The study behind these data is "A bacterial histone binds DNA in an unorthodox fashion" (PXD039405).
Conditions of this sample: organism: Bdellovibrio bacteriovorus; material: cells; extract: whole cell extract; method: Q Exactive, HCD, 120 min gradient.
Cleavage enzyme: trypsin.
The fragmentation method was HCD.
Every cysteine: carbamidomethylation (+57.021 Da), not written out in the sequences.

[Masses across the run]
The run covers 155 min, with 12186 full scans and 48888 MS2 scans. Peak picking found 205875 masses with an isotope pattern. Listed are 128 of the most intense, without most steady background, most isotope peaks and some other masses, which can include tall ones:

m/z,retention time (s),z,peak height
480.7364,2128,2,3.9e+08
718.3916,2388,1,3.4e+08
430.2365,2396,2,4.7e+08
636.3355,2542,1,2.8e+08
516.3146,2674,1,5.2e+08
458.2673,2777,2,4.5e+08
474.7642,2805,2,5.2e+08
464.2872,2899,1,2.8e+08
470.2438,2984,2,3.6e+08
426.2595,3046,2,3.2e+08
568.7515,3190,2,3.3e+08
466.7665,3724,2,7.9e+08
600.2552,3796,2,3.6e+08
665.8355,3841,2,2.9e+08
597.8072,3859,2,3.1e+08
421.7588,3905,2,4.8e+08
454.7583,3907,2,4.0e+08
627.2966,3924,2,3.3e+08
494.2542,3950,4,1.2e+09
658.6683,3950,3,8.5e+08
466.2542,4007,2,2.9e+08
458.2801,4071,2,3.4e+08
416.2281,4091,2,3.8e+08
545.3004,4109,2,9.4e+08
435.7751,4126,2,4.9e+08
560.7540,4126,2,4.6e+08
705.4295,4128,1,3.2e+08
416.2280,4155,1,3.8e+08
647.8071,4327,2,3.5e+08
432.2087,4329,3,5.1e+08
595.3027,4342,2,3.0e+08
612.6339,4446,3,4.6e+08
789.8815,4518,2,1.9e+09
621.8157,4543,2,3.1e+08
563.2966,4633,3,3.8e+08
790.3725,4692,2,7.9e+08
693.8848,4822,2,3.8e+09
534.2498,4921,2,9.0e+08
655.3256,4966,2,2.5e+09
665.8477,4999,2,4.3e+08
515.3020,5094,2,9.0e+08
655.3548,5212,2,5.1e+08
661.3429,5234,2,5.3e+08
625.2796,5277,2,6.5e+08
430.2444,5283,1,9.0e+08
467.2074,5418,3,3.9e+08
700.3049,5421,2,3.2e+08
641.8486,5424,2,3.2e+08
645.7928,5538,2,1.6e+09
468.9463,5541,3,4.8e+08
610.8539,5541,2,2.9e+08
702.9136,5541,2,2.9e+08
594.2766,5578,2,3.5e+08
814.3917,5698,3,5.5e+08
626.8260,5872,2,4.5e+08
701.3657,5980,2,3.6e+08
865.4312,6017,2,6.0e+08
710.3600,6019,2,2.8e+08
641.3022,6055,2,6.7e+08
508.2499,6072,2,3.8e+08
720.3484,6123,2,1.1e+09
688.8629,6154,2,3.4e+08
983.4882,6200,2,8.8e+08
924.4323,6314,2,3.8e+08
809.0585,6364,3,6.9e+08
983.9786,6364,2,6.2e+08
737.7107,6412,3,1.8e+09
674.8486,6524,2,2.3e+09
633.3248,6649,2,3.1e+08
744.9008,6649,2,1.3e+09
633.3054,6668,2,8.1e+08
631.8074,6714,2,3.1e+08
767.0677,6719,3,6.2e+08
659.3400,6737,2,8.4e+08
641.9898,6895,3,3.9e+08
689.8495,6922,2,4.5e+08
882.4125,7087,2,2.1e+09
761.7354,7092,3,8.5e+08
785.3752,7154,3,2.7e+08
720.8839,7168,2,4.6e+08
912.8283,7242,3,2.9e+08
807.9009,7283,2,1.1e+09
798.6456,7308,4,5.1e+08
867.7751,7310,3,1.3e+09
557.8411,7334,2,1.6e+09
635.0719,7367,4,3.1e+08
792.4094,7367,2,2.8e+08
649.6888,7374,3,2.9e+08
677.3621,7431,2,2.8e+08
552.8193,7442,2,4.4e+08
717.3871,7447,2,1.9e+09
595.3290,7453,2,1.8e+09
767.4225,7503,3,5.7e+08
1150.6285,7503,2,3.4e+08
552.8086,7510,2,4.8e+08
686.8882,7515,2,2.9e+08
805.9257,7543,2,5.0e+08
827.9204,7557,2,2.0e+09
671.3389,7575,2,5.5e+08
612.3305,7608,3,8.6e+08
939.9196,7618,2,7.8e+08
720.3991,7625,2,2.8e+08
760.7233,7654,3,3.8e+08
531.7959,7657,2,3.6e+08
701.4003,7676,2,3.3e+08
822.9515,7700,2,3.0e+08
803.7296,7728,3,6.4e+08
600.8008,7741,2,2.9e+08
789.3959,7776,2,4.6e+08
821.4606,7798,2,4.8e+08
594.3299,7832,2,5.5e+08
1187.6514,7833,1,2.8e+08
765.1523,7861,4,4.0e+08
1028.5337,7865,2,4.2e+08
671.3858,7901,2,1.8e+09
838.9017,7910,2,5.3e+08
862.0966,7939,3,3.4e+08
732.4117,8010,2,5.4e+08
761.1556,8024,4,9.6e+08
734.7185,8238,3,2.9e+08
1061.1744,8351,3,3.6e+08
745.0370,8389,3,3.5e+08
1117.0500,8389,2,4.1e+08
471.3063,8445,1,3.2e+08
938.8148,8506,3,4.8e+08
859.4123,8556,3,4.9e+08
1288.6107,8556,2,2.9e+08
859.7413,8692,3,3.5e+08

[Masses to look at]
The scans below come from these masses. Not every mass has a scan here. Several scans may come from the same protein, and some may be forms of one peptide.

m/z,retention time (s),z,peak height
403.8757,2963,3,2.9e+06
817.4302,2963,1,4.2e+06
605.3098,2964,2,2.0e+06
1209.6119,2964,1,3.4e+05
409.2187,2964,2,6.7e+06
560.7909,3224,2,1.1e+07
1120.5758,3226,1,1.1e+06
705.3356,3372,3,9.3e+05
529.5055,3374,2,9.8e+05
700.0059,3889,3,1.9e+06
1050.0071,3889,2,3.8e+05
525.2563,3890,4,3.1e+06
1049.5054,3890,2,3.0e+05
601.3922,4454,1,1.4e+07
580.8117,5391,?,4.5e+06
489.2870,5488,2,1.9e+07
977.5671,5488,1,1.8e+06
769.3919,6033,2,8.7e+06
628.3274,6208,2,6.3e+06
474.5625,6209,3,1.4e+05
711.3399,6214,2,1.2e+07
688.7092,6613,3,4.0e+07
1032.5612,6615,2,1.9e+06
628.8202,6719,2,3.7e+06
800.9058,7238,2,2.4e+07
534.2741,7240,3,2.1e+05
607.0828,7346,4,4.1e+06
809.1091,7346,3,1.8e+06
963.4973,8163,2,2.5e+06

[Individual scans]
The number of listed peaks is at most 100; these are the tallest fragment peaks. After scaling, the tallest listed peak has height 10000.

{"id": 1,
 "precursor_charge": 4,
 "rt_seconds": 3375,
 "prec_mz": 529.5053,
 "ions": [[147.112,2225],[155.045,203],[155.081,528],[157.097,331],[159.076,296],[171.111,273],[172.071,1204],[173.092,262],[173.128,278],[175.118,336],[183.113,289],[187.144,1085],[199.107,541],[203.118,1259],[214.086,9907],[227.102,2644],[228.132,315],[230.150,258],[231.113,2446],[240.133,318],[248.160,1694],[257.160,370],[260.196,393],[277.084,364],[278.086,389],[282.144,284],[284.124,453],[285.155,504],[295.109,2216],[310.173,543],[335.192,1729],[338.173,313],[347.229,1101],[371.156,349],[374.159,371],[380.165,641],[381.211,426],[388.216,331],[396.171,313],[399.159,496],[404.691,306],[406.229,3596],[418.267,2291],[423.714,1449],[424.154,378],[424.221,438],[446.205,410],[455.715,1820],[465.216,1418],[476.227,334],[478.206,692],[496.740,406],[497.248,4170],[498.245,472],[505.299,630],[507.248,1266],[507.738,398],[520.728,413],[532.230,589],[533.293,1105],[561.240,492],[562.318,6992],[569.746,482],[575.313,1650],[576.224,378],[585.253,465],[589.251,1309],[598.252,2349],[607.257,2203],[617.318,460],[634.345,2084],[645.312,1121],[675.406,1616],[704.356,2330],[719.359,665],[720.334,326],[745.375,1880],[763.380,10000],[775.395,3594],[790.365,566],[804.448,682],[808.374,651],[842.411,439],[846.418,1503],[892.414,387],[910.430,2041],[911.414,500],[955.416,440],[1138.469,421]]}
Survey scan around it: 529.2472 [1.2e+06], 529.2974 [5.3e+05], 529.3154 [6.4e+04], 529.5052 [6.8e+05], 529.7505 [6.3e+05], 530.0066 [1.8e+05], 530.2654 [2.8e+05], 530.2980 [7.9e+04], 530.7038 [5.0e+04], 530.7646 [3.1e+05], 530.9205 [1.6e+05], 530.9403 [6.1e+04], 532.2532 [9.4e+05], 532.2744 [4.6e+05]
Proposed sequence: EAHGHLYM[Oxidation]NSGPEIGVASTK as its M+1 isotope
Certainty: 0.99
Source protein: Glutamine--fructose-6-phosphate aminotransferase [isomerizing] (glmS, Q6MHW0)
Annotation:
y1	147.112
y2	248.160
y3	335.192
y4	406.229
y5	505.299
y6	562.318
y7	675.406
y8	804.448
b5	532.230
b6	645.312
b7	808.374
b7²⁺	404.691
b8	955.416
b8²⁺	478.206
b11²⁺	607.257
y2-H2O	230.150
y4-H2O	388.216
b7-H2O	790.365
b10-H2O	1138.469
b10-H2O²⁺	569.746
b11-H2O²⁺	598.252
a2	173.092
a6	617.318
int GPE	284.124
int SGPE	371.156

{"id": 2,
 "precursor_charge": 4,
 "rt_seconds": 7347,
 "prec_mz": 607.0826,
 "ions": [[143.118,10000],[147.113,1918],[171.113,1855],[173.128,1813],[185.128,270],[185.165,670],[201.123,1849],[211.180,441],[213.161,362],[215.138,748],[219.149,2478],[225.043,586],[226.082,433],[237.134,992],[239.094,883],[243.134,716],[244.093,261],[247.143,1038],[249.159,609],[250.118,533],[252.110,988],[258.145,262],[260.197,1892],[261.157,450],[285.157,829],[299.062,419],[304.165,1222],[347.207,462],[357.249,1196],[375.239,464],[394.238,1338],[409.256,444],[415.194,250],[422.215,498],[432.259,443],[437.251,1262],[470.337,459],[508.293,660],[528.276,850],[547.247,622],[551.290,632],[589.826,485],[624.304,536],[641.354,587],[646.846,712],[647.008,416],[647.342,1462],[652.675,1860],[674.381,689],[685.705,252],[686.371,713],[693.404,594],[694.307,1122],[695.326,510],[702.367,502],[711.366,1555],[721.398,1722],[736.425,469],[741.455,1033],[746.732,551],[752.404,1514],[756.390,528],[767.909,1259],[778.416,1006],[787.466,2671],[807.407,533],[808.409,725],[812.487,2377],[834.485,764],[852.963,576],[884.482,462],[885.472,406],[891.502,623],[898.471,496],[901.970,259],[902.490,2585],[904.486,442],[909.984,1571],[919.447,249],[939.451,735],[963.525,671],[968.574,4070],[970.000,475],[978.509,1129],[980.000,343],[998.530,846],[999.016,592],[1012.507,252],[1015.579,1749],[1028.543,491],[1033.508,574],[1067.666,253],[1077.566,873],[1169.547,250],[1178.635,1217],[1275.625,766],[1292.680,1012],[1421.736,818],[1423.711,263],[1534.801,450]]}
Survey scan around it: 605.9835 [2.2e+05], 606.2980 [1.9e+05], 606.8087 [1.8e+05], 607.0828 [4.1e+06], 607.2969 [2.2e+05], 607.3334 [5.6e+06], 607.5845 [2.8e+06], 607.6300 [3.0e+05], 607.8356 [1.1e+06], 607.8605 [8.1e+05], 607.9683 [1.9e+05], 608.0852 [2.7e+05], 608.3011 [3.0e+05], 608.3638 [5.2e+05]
Proposed sequence: GISLVHNGIIENYLDIREELK
Certainty: 0.99
Source protein: Glutamine--fructose-6-phosphate aminotransferase [isomerizing] (glmS, Q6MHW0)
Annotation:
y1	147.113
y2	260.197
y5	674.381
y6	787.466
y6²⁺	394.238
y7	902.490
y8	1015.579
y8²⁺	508.293
y9	1178.635
y9²⁺	589.826
y10	1292.680
y10²⁺	646.846
y11	1421.736
y11²⁺	711.366
y12	1534.801
y12²⁺	767.909
y14²⁺	852.963
y15²⁺	909.984
y16²⁺	978.509
y16³⁺	652.675
y17³⁺	685.705
y19³⁺	752.404
b2	171.113
b3	258.145
b7	721.398
b8	778.416
b9	891.502
y7-H2O	884.482
y7-NH3	885.472
y11-H2O²⁺	702.367
y16-NH3²⁺	970.000
b9-H2O²⁺	437.251
a2	143.118
a7	693.404
int IS-CO	173.128
int LV-CO	185.165
int IS	201.123
int LV	213.161
int IE-CO	215.138
int EN-H2O	226.082
int VH	237.134
int IE	243.134
int EN	244.093
int HN	252.110
int NGI	285.157
int REE	415.194
int HNGI	422.215
int IREE	528.276

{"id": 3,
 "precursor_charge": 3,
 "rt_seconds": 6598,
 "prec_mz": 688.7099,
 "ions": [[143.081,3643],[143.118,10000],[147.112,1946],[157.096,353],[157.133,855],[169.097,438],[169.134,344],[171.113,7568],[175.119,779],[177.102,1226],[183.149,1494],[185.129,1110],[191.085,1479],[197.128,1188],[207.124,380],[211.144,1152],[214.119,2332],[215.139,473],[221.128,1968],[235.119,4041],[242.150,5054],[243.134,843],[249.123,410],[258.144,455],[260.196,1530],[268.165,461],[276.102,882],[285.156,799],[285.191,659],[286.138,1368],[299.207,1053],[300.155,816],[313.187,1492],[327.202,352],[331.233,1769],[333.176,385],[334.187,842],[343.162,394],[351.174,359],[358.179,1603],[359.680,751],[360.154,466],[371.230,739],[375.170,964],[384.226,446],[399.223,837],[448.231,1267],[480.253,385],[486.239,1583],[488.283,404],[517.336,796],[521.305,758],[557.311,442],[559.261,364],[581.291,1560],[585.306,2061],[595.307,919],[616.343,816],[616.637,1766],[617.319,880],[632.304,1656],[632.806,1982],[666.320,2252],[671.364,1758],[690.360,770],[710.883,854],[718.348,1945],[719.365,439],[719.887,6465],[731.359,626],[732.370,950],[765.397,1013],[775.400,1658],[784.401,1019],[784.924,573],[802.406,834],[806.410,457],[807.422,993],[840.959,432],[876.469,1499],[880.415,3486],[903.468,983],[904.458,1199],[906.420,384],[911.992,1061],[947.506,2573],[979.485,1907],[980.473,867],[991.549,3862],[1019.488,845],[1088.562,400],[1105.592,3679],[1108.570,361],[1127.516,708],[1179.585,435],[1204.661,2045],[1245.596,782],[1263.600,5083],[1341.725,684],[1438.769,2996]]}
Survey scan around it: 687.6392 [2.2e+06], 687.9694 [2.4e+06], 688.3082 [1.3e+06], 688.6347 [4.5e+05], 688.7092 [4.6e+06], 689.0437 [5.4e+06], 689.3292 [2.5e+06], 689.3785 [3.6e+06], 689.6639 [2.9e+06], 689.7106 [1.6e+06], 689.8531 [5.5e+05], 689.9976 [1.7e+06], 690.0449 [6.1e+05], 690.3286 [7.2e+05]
Proposed sequence: AVAAAIEPHVNPETFSVALK
Certainty: 0.99
Source protein: Glutamine--fructose-6-phosphate aminotransferase [isomerizing] (glmS, Q6MHW0)
Annotation:
y1	147.112
y2	260.196
y3	331.233
y5	517.336
y9	991.549
y10	1105.592
y11	1204.661
y12	1341.725
y12²⁺	671.364
y13	1438.769
y13²⁺	719.887
y14²⁺	784.401
y15²⁺	840.959
y16²⁺	876.469
y17²⁺	911.992
y18²⁺	947.506
b2	171.113
b3	242.150
b4	313.187
b5	384.226
y10-NH3	1088.562
y13-H2O²⁺	710.883
y14-H2O²⁺	775.400
y17-NH3²⁺	903.468
b15-H2O²⁺	765.397
a2	143.118
a4	285.191
int AA	143.081
int AI-CO	157.133
int AI	185.129
int PH-CO	207.124
int VN	214.119
int IE-CO	215.139
int TF-CO	221.128
int PH	235.119
int IE	243.134
int TF	249.123
int SVA	258.144
int AAAI	327.202
int PHV	334.187
int SVAL	371.230
int PHVN	448.231

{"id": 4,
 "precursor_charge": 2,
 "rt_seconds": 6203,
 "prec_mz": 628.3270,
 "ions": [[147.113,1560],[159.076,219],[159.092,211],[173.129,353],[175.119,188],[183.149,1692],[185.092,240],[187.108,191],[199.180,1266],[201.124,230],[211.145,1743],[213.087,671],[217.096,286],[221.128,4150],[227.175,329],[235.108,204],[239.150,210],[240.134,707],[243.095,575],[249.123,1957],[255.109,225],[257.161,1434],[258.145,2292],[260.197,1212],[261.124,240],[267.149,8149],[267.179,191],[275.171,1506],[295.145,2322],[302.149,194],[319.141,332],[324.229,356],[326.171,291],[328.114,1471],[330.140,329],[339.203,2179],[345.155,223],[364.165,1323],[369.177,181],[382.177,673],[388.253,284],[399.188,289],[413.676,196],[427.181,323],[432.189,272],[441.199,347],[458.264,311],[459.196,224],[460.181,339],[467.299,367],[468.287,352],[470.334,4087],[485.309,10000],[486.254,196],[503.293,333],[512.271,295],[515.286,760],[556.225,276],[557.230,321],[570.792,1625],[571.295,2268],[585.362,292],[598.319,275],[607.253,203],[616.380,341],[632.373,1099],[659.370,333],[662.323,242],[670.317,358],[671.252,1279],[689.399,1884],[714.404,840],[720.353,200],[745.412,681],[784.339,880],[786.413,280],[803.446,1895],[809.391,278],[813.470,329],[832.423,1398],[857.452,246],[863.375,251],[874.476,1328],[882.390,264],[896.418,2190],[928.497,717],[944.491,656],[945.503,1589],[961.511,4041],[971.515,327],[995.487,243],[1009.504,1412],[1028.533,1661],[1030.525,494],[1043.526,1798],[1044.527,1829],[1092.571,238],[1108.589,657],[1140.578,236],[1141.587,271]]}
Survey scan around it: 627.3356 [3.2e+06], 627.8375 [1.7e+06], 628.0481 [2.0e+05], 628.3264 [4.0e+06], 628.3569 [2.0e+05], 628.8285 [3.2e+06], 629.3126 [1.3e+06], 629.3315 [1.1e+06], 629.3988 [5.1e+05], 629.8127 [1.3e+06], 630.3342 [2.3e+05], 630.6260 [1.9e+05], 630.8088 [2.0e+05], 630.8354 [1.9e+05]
Proposed sequence: FFSANGFPIQK
Certainty: 0.99
Source protein: Glutamine--fructose-6-phosphate aminotransferase [isomerizing] (glmS, Q6MHW0)
Annotation:
y1	147.113
y2	275.171
y3	388.253
y4	485.309
y5	632.373
y6	689.399
y7	803.446
y8	874.476
y9	961.511
y10	1108.589
b2	295.145
b3	382.177
y2-H2O	257.161
y2-NH3	258.145
y4-H2O	467.299
y4-NH3	468.287
y7-NH3	786.413
y8-NH3	857.452
y9-NH3	944.491
b3-H2O	364.165
b6-NH3	607.253
a2	267.149
int SA	159.076
int PI-CO	183.149
int PI	211.145
int FS-H2O	217.096
int FS	235.108
int GFP	302.149
int NGF	319.141
int SANG	330.140
int PIQ	339.203

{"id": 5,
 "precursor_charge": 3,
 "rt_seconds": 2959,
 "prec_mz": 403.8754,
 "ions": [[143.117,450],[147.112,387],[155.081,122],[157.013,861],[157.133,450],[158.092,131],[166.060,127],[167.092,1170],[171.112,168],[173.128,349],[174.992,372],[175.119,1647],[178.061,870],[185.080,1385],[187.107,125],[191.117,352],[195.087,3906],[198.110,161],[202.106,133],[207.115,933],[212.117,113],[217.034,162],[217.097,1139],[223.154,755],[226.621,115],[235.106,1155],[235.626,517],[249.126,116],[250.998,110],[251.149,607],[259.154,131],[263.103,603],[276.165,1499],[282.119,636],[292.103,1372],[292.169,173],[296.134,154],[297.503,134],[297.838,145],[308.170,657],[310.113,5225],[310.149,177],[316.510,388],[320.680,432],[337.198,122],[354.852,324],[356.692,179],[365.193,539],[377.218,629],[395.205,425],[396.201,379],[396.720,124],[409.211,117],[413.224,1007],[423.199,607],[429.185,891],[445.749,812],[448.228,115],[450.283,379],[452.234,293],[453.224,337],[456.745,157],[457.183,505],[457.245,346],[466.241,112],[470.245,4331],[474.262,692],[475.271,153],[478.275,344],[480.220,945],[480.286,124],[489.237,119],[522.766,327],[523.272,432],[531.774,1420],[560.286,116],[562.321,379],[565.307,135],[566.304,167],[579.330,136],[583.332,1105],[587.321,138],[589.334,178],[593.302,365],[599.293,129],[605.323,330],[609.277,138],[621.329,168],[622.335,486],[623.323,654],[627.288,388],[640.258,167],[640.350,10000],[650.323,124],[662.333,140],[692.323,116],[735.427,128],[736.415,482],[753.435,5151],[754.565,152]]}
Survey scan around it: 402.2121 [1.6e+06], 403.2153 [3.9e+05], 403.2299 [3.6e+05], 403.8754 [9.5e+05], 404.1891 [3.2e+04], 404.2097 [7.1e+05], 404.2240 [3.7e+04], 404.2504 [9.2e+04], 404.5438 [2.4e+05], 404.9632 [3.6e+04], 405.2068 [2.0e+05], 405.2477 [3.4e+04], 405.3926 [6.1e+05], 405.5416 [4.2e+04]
Proposed sequence: FDGHIGIGHTR
Certainty: 0.99
Source protein: Glutamine--fructose-6-phosphate aminotransferase [isomerizing] (glmS, Q6MHW0)
Annotation:
y1	175.119
y2	276.165
y3	413.224
y3²⁺	207.115
y4	470.245
y4²⁺	235.626
y5	583.332
y5²⁺	292.169
y6	640.350
y6²⁺	320.680
y7	753.435
y7²⁺	377.218
y8²⁺	445.749
y8³⁺	297.503
y9²⁺	474.262
y9³⁺	316.510
y10²⁺	531.774
y10³⁺	354.852
b2	263.103
b4	457.183
b6	627.288
y1-NH3	158.092
y3-NH3	396.201
y3-H2O²⁺	198.110
y4-H2O	452.234
y4-NH3	453.224
y4-H2O²⁺	226.621
y5-NH3	566.304
y6-H2O	622.335
y6-NH3	623.323
y7-H2O	735.427
y7-NH3	736.415
y10-H2O²⁺	522.766
b6-H2O	609.277
a2	235.106
a4	429.185
a6	599.293
int IG-CO	143.117
int GH-CO	167.092
int IG	171.112
int GH	195.087
int HI-CO	223.154
int HI	251.149
int GHT	296.134
int GHI	308.170
int DGH	310.113
int GHIG	365.193
int DGHI	423.199
y8³⁺ 13C	297.838

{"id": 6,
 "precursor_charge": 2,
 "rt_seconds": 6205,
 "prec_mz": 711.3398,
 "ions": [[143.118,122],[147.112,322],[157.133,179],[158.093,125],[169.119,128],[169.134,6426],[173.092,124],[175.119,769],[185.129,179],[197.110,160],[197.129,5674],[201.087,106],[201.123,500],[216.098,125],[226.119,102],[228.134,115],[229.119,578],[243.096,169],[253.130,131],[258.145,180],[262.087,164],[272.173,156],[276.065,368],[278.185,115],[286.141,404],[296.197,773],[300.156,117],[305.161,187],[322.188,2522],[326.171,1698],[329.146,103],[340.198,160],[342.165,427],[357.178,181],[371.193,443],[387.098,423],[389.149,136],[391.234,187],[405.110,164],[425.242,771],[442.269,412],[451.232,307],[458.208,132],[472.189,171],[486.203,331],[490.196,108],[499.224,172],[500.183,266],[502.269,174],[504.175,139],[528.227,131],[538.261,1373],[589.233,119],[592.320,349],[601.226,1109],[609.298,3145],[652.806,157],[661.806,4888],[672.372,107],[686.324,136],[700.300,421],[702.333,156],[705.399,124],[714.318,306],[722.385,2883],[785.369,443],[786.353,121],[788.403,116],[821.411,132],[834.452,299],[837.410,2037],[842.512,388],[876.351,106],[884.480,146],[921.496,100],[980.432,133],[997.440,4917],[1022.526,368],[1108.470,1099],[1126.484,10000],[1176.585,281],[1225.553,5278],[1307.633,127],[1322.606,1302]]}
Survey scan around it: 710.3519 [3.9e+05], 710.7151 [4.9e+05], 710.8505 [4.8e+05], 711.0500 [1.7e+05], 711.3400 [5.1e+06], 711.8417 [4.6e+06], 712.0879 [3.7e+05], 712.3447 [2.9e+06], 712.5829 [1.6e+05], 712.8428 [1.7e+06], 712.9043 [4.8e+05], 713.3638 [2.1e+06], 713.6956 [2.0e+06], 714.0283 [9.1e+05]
Proposed sequence: VPVECDIASEFR
Certainty: 0.99
Source protein: Glutamine--fructose-6-phosphate aminotransferase [isomerizing] (glmS, Q6MHW0)
Annotation:
y1	175.119
y2	322.188
y3	451.232
y4	538.261
y5	609.298
y6	722.385
y7	837.410
y8	997.440
y8²⁺	499.224
y9	1126.484
y10	1225.553
y11	1322.606
y11²⁺	661.806
b2	197.129
b3	296.197
b4	425.242
b6	700.300
y1-NH3	158.093
y2-NH3	305.161
y9-H2O	1108.470
y11-H2O²⁺	652.806
b3-H2O	278.185
a2	169.134
parent-H2O²⁺	702.333
int IA-CO	157.133
int IA	185.129
int VE-CO	201.123
int VE	229.119
int CD	276.065
int DIA	300.156
int PVE	326.171
int ECD-H2O	387.098
int VEC	389.149
int ECD	405.110
int PVEC	486.203
int VECD	504.175
int PVECD	601.226
int PVECDI	714.318

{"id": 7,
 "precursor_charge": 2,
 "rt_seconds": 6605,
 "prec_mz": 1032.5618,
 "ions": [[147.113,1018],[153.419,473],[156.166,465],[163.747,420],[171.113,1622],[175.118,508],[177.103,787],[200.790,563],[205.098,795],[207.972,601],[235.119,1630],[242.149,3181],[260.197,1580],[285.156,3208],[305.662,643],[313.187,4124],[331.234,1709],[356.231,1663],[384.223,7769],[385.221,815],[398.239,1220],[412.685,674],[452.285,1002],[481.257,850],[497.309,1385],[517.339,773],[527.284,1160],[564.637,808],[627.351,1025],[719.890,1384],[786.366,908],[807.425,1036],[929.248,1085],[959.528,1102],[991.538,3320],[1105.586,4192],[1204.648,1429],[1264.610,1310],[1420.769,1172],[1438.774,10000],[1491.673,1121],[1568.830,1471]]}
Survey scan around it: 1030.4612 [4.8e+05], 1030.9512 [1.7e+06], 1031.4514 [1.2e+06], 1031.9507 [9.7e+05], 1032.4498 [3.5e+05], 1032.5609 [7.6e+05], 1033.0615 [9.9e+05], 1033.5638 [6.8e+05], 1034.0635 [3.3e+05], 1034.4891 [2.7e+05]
The same neutral mass as scan 3, at another charge and at about the same time. The peaks in common include scan 3's y2, y3, y5, y9, y10, y11, y13 and y13²⁺.
Proposed sequence: AVAAAIEPHVNPETFSVALK
Certainty: 0.99
Source protein: Glutamine--fructose-6-phosphate aminotransferase [isomerizing] (glmS, Q6MHW0)
Annotation:
y1	147.113
y2	260.197
y3	331.234
y5	517.339
y9	991.538
y10	1105.586
y11	1204.648
y13	1438.774
y13²⁺	719.890
b2	171.113
b3	242.149
b4	313.187
b5	384.223
b6	497.309
b10	959.528
y13-H2O	1420.769
a5	356.231
int PH	235.119

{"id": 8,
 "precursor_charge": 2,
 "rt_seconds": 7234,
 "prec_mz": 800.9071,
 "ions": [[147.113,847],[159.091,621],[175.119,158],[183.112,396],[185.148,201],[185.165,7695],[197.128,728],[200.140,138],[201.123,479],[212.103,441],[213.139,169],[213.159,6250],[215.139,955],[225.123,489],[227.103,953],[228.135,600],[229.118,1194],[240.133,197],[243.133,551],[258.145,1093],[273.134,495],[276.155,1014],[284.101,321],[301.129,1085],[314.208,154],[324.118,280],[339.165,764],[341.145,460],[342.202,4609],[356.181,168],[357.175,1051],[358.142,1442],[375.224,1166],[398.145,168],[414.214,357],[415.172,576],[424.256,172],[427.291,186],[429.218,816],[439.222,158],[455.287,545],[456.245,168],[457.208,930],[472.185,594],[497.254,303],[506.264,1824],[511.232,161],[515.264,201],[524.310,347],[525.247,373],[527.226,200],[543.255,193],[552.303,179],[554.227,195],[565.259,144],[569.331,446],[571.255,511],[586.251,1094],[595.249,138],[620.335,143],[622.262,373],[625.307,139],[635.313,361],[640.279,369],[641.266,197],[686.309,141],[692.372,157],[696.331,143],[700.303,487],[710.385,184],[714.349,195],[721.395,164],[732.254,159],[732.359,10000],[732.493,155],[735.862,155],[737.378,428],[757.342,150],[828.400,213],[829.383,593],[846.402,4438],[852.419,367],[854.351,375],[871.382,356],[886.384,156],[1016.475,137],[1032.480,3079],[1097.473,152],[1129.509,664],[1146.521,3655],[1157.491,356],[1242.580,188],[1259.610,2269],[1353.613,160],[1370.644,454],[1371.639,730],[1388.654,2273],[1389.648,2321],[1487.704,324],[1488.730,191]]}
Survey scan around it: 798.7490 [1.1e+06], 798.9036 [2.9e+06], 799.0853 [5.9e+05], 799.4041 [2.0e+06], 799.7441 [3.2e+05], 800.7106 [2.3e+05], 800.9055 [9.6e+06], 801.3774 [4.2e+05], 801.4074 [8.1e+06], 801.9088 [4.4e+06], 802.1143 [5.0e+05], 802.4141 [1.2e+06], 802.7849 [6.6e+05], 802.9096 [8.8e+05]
Proposed sequence: IVELNWNPEMVEK
Certainty: 0.99
Source protein: Glutamine--fructose-6-phosphate aminotransferase [isomerizing] (glmS, Q6MHW0)
Annotation:
y1	147.113
y2	276.155
y3	375.224
y4	506.264
y6	732.359
y7	846.402
y8	1032.480
y9	1146.521
y10	1259.610
y11	1388.654
b2	213.159
b3	342.202
b4	455.287
b5	569.331
y2-H2O	258.145
y6-H2O	714.349
y7-H2O	828.400
y7-NH3	829.383
y10-NH3	1242.580
y11-H2O	1370.644
b5-NH3	552.303
b7-NH3	852.419
a2	185.165
a3	314.208
a4	427.291
int LN-CO	200.140
int VE-CO	201.123
int NP	212.103
int EL-CO	215.139
int EL-H2O	225.123
int PE	227.103
int LN	228.135
int VE	229.118
int EL	243.133
int NW-CO	273.134
int NW	301.129
int ELN-H2O	339.165
int NPE	341.145
int ELN	357.175
int PEM	358.142
int LNW	414.214
int NWN	415.172
int VELN	456.245
int PEMV	457.208
int NPEM	472.185
int WNPE	527.226
int ELNW	543.255
int PEMVE	586.251
imm(W)	159.091
y11-H2O 13C	1371.639
y11 13C	1389.648

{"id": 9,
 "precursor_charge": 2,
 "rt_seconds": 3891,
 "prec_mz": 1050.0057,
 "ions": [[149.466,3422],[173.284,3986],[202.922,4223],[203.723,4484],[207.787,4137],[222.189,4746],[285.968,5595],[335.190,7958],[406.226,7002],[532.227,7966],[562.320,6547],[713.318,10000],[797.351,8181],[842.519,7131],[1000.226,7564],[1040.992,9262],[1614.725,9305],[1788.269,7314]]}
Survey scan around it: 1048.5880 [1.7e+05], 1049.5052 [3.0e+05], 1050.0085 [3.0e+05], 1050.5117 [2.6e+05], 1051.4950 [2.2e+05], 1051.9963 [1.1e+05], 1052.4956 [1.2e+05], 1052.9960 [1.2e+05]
Proposed sequence: EAHGHLYMNSGPEIGVASTK as its M+1 isotope
Certainty: 0.85
Source protein: Glutamine--fructose-6-phosphate aminotransferase [isomerizing] (glmS, Q6MHW0)
Annotation:
y3	335.190
y4	406.226
y6	562.320
b5	532.227
b15²⁺	797.351
parent-NH3²⁺	1040.992

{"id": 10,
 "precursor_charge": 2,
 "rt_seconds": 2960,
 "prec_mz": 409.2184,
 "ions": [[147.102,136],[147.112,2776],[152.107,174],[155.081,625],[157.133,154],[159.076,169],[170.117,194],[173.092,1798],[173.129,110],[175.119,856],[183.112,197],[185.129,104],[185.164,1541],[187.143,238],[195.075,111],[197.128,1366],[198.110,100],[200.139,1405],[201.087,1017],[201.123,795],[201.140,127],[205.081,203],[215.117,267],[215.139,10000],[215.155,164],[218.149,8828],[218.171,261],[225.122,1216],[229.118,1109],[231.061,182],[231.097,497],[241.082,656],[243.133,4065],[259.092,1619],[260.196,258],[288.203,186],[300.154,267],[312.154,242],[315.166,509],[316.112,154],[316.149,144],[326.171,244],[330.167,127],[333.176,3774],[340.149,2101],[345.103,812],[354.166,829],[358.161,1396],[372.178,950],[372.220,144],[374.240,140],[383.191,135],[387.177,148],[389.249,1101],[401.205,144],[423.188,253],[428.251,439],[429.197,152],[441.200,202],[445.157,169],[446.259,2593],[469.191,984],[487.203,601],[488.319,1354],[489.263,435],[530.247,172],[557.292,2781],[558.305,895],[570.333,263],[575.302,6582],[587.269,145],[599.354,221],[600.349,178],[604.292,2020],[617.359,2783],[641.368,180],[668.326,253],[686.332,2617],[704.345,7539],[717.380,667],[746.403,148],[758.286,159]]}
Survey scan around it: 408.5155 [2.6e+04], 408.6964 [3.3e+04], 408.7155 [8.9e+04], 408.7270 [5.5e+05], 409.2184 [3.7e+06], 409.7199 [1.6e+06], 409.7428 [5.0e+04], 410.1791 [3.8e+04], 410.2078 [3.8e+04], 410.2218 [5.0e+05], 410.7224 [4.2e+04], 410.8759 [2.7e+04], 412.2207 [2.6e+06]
Proposed sequence: LEELDAK
Certainty: 0.99
Source protein: Glutamine--fructose-6-phosphate aminotransferase [isomerizing] (glmS, Q6MHW0)
Annotation:
y1	147.112
y2	218.149
y3	333.176
y4	446.259
y5	575.302
y6	704.345
b2	243.133
b3	372.178
y2-H2O	200.139
y2-NH3	201.123
y3-H2O	315.166
y3-NH3	316.149
y4-H2O	428.251
y4-NH3²⁺	215.117
y5-H2O	557.292
y6-H2O	686.332
b2-H2O	225.122
b3-H2O	354.166
a2	215.139
int LD	229.118
int EE-CO	231.097
int EE-H2O	241.082
int EE	259.092
int LDA	300.154
int ELD-H2O	340.149
int ELD	358.161
int ELDA	429.197
int EELD	487.203

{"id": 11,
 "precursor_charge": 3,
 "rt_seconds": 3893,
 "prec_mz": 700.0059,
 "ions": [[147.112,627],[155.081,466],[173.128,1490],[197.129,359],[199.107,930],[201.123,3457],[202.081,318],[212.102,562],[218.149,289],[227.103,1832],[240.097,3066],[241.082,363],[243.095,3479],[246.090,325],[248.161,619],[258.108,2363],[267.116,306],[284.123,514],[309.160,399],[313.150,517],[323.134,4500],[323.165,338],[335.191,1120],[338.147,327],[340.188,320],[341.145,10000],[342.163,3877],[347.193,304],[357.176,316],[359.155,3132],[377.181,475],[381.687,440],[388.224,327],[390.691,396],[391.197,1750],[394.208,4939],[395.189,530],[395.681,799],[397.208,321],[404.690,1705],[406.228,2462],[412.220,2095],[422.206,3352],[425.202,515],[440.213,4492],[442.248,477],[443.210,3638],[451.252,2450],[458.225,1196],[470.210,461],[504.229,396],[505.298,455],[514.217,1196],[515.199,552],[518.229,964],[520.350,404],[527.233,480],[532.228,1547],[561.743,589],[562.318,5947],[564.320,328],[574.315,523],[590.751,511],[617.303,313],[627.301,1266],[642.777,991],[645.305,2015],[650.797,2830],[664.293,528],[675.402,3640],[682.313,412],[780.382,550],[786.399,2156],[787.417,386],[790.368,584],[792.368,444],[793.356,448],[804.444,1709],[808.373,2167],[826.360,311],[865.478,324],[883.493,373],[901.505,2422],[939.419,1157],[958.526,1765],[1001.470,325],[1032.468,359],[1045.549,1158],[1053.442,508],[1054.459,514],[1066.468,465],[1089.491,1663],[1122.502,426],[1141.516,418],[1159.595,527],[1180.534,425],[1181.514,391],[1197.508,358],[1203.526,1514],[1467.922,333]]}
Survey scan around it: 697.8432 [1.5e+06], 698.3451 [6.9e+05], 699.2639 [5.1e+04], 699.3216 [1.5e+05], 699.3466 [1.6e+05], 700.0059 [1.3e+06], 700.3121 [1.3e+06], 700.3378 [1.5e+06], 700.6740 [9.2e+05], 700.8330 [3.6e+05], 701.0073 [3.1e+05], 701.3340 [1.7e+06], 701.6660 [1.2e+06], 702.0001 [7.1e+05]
Proposed sequence: EAHGHLYMNSGPEIGVASTK
Certainty: 0.99
Source protein: Glutamine--fructose-6-phosphate aminotransferase [isomerizing] (glmS, Q6MHW0)
Annotation:
y1	147.112
y2	248.161
y3	335.191
y4	406.228
y5	505.298
y6	562.318
y7	675.402
y8	804.444
y9	901.505
y9²⁺	451.252
y10	958.526
y11	1045.549
y12	1159.595
b3	338.147
b5	532.228
b6	645.305
b7	808.373
b7²⁺	404.690
b8	939.419
b8²⁺	470.210
b9	1053.442
b9²⁺	527.233
b11	1197.508
y4-H2O	388.224
y8-NH3	787.417
y8-NH3²⁺	394.208
y9-H2O	883.493
y9-H2O²⁺	442.248
b5-H2O	514.217
b6-H2O	627.301
b7-H2O	790.368
b7-H2O²⁺	395.681
b9-H2O²⁺	518.229
b10-H2O²⁺	561.743
b11-NH3²⁺	590.751
a5	504.229
a7	780.382
int GPE	284.123
int PEI	340.188
int GPEI	397.208

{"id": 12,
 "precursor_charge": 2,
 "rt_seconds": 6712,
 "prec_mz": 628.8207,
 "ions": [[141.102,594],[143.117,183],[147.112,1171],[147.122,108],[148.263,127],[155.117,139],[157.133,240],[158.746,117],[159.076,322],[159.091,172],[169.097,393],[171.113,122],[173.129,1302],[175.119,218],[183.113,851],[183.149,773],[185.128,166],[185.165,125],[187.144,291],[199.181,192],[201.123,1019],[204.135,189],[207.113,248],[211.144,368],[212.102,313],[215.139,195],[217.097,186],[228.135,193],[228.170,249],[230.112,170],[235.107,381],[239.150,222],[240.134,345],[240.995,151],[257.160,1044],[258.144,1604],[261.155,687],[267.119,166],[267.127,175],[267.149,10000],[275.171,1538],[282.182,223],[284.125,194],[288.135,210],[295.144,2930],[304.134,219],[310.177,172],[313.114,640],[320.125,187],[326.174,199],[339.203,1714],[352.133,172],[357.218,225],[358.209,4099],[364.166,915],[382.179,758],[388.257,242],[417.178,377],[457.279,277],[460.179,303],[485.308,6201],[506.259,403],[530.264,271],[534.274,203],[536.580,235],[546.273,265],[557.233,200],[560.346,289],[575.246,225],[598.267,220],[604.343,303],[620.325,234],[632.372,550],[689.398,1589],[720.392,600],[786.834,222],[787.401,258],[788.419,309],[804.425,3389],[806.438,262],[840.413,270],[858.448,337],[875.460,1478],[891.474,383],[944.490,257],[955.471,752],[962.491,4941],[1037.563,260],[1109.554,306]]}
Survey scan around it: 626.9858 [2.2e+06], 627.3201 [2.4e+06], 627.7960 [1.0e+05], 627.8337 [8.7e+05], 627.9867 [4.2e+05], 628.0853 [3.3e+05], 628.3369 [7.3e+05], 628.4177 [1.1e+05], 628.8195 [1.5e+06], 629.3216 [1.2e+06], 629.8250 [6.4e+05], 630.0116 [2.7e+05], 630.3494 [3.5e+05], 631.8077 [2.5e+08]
Compared with scan 4, the neutral mass is about 0.99 Da heavier. The peaks in common include that scan's b2, b3, y1, y2, y3, y4, y5 and y6. Moved by the same mass: that scan's y7 to 804.425, y8 to 875.460, y9 to 962.491, y10 to 1109.554.
Proposed sequence: FFSAN[Deamidated]GFPIQK
Certainty: 0.99
Source protein: Glutamine--fructose-6-phosphate aminotransferase [isomerizing] (glmS, Q6MHW0)
Annotation:
y1	147.112
y2	275.171
y3	388.257
y4	485.308
y5	632.372
y6	689.398
y7	804.425
y8	875.460
y9	962.491
y10	1109.554
b2	295.144
b3	382.179
y2-H2O	257.160
y2-NH3	258.144
y7-NH3	787.401
y9-H2O	944.490
y10-H2O²⁺	546.273
b3-H2O	364.166
a2	267.149
int SA	159.076
int PI-CO	183.149
int FS-CO	207.113
int PI	211.144
int FS-H2O	217.097
int FS	235.107
int N[Deamidated]GF	320.125
int PIQ	339.203
int N[Deamidated]GFP	417.178

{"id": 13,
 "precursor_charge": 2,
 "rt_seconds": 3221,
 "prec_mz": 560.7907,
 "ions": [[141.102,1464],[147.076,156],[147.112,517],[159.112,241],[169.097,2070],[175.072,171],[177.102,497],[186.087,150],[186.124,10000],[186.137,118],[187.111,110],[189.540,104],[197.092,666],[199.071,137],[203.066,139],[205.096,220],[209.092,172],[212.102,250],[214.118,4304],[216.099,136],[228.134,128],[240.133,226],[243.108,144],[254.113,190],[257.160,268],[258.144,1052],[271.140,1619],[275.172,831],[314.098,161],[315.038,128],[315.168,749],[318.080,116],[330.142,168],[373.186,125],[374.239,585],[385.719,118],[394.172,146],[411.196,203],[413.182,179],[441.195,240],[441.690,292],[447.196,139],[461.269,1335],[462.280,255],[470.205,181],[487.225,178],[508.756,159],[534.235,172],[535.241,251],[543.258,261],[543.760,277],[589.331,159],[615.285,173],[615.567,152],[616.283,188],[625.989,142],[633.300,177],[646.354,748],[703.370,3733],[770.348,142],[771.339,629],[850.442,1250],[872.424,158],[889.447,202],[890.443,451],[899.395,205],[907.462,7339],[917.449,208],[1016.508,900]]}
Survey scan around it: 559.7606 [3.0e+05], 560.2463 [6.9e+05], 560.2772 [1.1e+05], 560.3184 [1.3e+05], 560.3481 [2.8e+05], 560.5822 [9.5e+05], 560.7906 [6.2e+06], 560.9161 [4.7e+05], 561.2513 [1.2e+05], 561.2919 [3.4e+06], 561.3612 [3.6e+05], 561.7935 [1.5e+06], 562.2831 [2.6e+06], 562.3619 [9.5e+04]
Proposed sequence: NVGFGGQSVQK
Certainty: 0.99
Source protein: Glutamine--fructose-6-phosphate aminotransferase [isomerizing] (glmS, Q6MHW0)
Annotation:
y1	147.112
y2	275.172
y3	374.239
y4	461.269
y5	589.331
y6	646.354
y7	703.370
y8	850.442
y9	907.462
b2	214.118
b3	271.140
y2-H2O	257.160
y2-NH3	258.144
y6-NH3²⁺	315.168
y9-H2O	889.447
y9-NH3	890.443
b2-NH3	197.092
b3-NH3	254.113
a2	186.124
int GF-CO	177.102
int GQ	186.087
int GF	205.096
int QS	216.099
int VQ	228.134
int GGQ	243.108
int GGQS	330.142

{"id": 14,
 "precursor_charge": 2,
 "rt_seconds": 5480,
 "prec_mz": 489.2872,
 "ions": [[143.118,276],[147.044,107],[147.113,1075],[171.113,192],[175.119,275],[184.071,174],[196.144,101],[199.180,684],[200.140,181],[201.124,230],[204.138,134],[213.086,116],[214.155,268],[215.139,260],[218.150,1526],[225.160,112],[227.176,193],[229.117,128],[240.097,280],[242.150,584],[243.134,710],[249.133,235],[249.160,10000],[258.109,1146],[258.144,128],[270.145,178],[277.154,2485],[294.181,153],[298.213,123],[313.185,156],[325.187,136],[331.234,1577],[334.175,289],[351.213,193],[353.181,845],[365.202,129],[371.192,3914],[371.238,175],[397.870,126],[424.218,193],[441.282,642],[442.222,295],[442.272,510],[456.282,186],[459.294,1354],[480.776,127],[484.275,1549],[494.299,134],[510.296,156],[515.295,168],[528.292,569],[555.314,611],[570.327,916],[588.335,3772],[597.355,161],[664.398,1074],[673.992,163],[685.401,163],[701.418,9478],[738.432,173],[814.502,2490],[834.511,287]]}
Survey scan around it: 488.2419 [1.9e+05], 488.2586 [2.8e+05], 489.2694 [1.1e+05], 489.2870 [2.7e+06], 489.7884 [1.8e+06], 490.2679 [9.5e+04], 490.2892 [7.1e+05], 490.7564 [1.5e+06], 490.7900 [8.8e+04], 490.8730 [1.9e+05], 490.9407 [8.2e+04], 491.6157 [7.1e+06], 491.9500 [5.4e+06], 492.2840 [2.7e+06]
Proposed sequence: YLIEQLAK
Certainty: 0.99
Source protein: Glutamine--fructose-6-phosphate aminotransferase [isomerizing] (glmS, Q6MHW0)
Annotation:
y1	147.113
y2	218.150
y3	331.234
y4	459.294
y5	588.335
y6	701.418
y6²⁺	351.213
y7	814.502
b2	277.154
y2-H2O	200.140
y2-NH3	201.124
y4-H2O	441.282
y5-H2O	570.327
a2	249.160
parent-NH3²⁺	480.776
int LI-CO	199.180
int QL-CO	214.155
int IE-CO	215.139
int LI	227.176
int EQ-H2O	240.097
int QL	242.150
int IE	243.134
int EQ	258.109
int QLA	313.185
int IEQ-H2O	353.181
int IEQ	371.192
int LIEQ	484.275

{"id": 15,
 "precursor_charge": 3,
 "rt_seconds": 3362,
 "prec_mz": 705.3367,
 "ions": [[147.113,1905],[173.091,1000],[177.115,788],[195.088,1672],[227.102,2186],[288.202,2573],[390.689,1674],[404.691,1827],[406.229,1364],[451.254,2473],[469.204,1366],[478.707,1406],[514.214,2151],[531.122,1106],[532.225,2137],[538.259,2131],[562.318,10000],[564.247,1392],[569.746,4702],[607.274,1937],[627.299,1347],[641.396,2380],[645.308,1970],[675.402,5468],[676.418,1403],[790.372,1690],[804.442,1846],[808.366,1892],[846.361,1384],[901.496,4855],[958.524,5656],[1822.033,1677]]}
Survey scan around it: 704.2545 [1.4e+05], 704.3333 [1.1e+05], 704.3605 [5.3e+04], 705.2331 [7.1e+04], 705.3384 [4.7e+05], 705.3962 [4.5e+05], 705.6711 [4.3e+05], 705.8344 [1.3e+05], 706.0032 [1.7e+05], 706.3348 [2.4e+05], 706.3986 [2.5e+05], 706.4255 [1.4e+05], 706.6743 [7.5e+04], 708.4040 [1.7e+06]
Compared with scan 11, this peptide measures about 15.99 Da heavier. The peaks in common include scan 11's y1, y4, y6, y7, y8, y9, y9²⁺ and y10.
Proposed sequence: EAHGHLYM[Oxidation]NSGPEIGVASTK
Certainty: 0.99
Source protein: Glutamine--fructose-6-phosphate aminotransferase [isomerizing] (glmS, Q6MHW0)
Annotation:
y1	147.113
y4	406.229
y6	562.318
y7	675.402
y8	804.442
y9	901.496
y9²⁺	451.254
y10	958.524
b5	532.225
b6	645.308
b7	808.366
b7²⁺	404.691
b5-H2O	514.214
b6-H2O	627.299
b8-H2O²⁺	469.204
b10-H2O²⁺	569.746
a2	173.091
int HG	195.088
int PE	227.102

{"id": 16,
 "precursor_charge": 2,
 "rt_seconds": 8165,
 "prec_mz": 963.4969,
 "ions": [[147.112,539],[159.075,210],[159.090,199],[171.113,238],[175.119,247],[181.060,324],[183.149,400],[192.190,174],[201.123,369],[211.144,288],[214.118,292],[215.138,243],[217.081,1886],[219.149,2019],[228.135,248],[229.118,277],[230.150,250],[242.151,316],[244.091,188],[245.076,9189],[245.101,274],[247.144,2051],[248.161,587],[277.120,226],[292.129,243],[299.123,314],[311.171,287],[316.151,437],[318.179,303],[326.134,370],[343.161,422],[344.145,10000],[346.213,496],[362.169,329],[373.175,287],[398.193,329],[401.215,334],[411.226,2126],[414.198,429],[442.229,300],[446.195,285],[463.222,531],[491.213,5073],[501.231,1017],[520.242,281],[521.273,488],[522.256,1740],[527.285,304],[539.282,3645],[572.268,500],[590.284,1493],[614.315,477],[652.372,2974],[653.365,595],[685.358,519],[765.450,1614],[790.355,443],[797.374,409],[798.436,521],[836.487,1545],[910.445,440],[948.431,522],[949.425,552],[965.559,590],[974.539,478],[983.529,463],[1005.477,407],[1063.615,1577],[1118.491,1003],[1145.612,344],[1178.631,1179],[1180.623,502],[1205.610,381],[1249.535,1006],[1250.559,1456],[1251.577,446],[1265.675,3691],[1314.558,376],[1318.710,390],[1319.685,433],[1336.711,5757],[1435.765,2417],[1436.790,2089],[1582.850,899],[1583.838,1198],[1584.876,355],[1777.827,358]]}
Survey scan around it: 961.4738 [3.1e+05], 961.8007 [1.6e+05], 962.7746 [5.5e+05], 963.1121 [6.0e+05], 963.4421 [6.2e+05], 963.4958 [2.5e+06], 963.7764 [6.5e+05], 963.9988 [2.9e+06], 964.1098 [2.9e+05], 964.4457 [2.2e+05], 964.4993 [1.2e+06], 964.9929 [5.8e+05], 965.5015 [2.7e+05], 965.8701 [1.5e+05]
Proposed sequence: DEVFVASDVQALIQYTK
Certainty: 0.99
Source protein: Glutamine--fructose-6-phosphate aminotransferase [isomerizing] (glmS, Q6MHW0)
Annotation:
y1	147.112
y2	248.161
y3	411.226
y4	539.282
y5	652.372
y6	765.450
y7	836.487
y9	1063.615
y10	1178.631
y11	1265.675
y12	1336.711
y13	1435.765
y14	1582.850
b2	245.076
b3	344.145
b4	491.213
b5	590.284
y2-H2O	230.150
y4-H2O	521.273
y4-NH3	522.256
y12-H2O	1318.710
y12-NH3	1319.685
b3-H2O	326.134
b5-H2O	572.268
a2	217.081
a3	316.151
a4	463.222
int AS	159.075
int VA	171.113
int EV-CO	201.123
int VF-CO	219.149
int VQ	228.135
int EV	229.118
int IQ	242.151
int VF	247.144
int QY	292.129
int FVA	318.179
int DVQ	343.161
int VFV	346.213
int DVQA	414.198

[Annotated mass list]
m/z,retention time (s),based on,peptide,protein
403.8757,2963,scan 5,FDGHIGIGHTR,glmS
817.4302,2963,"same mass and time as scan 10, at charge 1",LEELDAK,glmS
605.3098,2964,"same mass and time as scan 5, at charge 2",FDGHIGIGHTR,glmS
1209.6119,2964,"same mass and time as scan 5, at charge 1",FDGHIGIGHTR,glmS
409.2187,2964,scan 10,LEELDAK,glmS
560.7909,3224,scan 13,NVGFGGQSVQK,glmS
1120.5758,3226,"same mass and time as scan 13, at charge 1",NVGFGGQSVQK,glmS
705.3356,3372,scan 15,EAHGHLYM[Oxidation]NSGPEIGVASTK,glmS
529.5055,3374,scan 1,EAHGHLYM[Oxidation]NSGPEIGVASTK as its M+1 isotope,glmS
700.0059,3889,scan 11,EAHGHLYMNSGPEIGVASTK,glmS
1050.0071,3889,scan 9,EAHGHLYMNSGPEIGVASTK as its M+1 isotope,glmS
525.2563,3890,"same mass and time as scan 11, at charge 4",EAHGHLYMNSGPEIGVASTK,glmS
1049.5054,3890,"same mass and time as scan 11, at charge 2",EAHGHLYMNSGPEIGVASTK,glmS
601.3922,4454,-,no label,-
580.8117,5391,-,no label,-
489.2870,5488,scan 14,YLIEQLAK,glmS
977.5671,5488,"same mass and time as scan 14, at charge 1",YLIEQLAK,glmS
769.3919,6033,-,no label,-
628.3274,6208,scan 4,FFSANGFPIQK,glmS
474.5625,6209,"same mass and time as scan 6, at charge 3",VPVECDIASEFR,glmS
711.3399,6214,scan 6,VPVECDIASEFR,glmS
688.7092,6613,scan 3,AVAAAIEPHVNPETFSVALK,glmS
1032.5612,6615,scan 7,AVAAAIEPHVNPETFSVALK,glmS
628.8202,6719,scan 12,FFSAN[Deamidated]GFPIQK,glmS
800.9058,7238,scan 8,IVELNWNPEMVEK,glmS
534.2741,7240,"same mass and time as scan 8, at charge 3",IVELNWNPEMVEK,glmS
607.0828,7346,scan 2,GISLVHNGIIENYLDIREELK,glmS
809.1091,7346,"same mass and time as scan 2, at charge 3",GISLVHNGIIENYLDIREELK,glmS
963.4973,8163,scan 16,DEVFVASDVQALIQYTK,glmS

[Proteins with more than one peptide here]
- Scans 1, 2, 3, 4, 5, 6, 7, 8, 9, 10, 11, 12, 13, 14, 15 and 16: 11 peptides of Glutamine--fructose-6-phosphate aminotransferase [isomerizing] (glmS, Q6MHW0). These scans cover residues 63-73, 92-112, 185-201, 221-231, 233-245, 262-299, 332-351 and 403-422 of its 628 residues.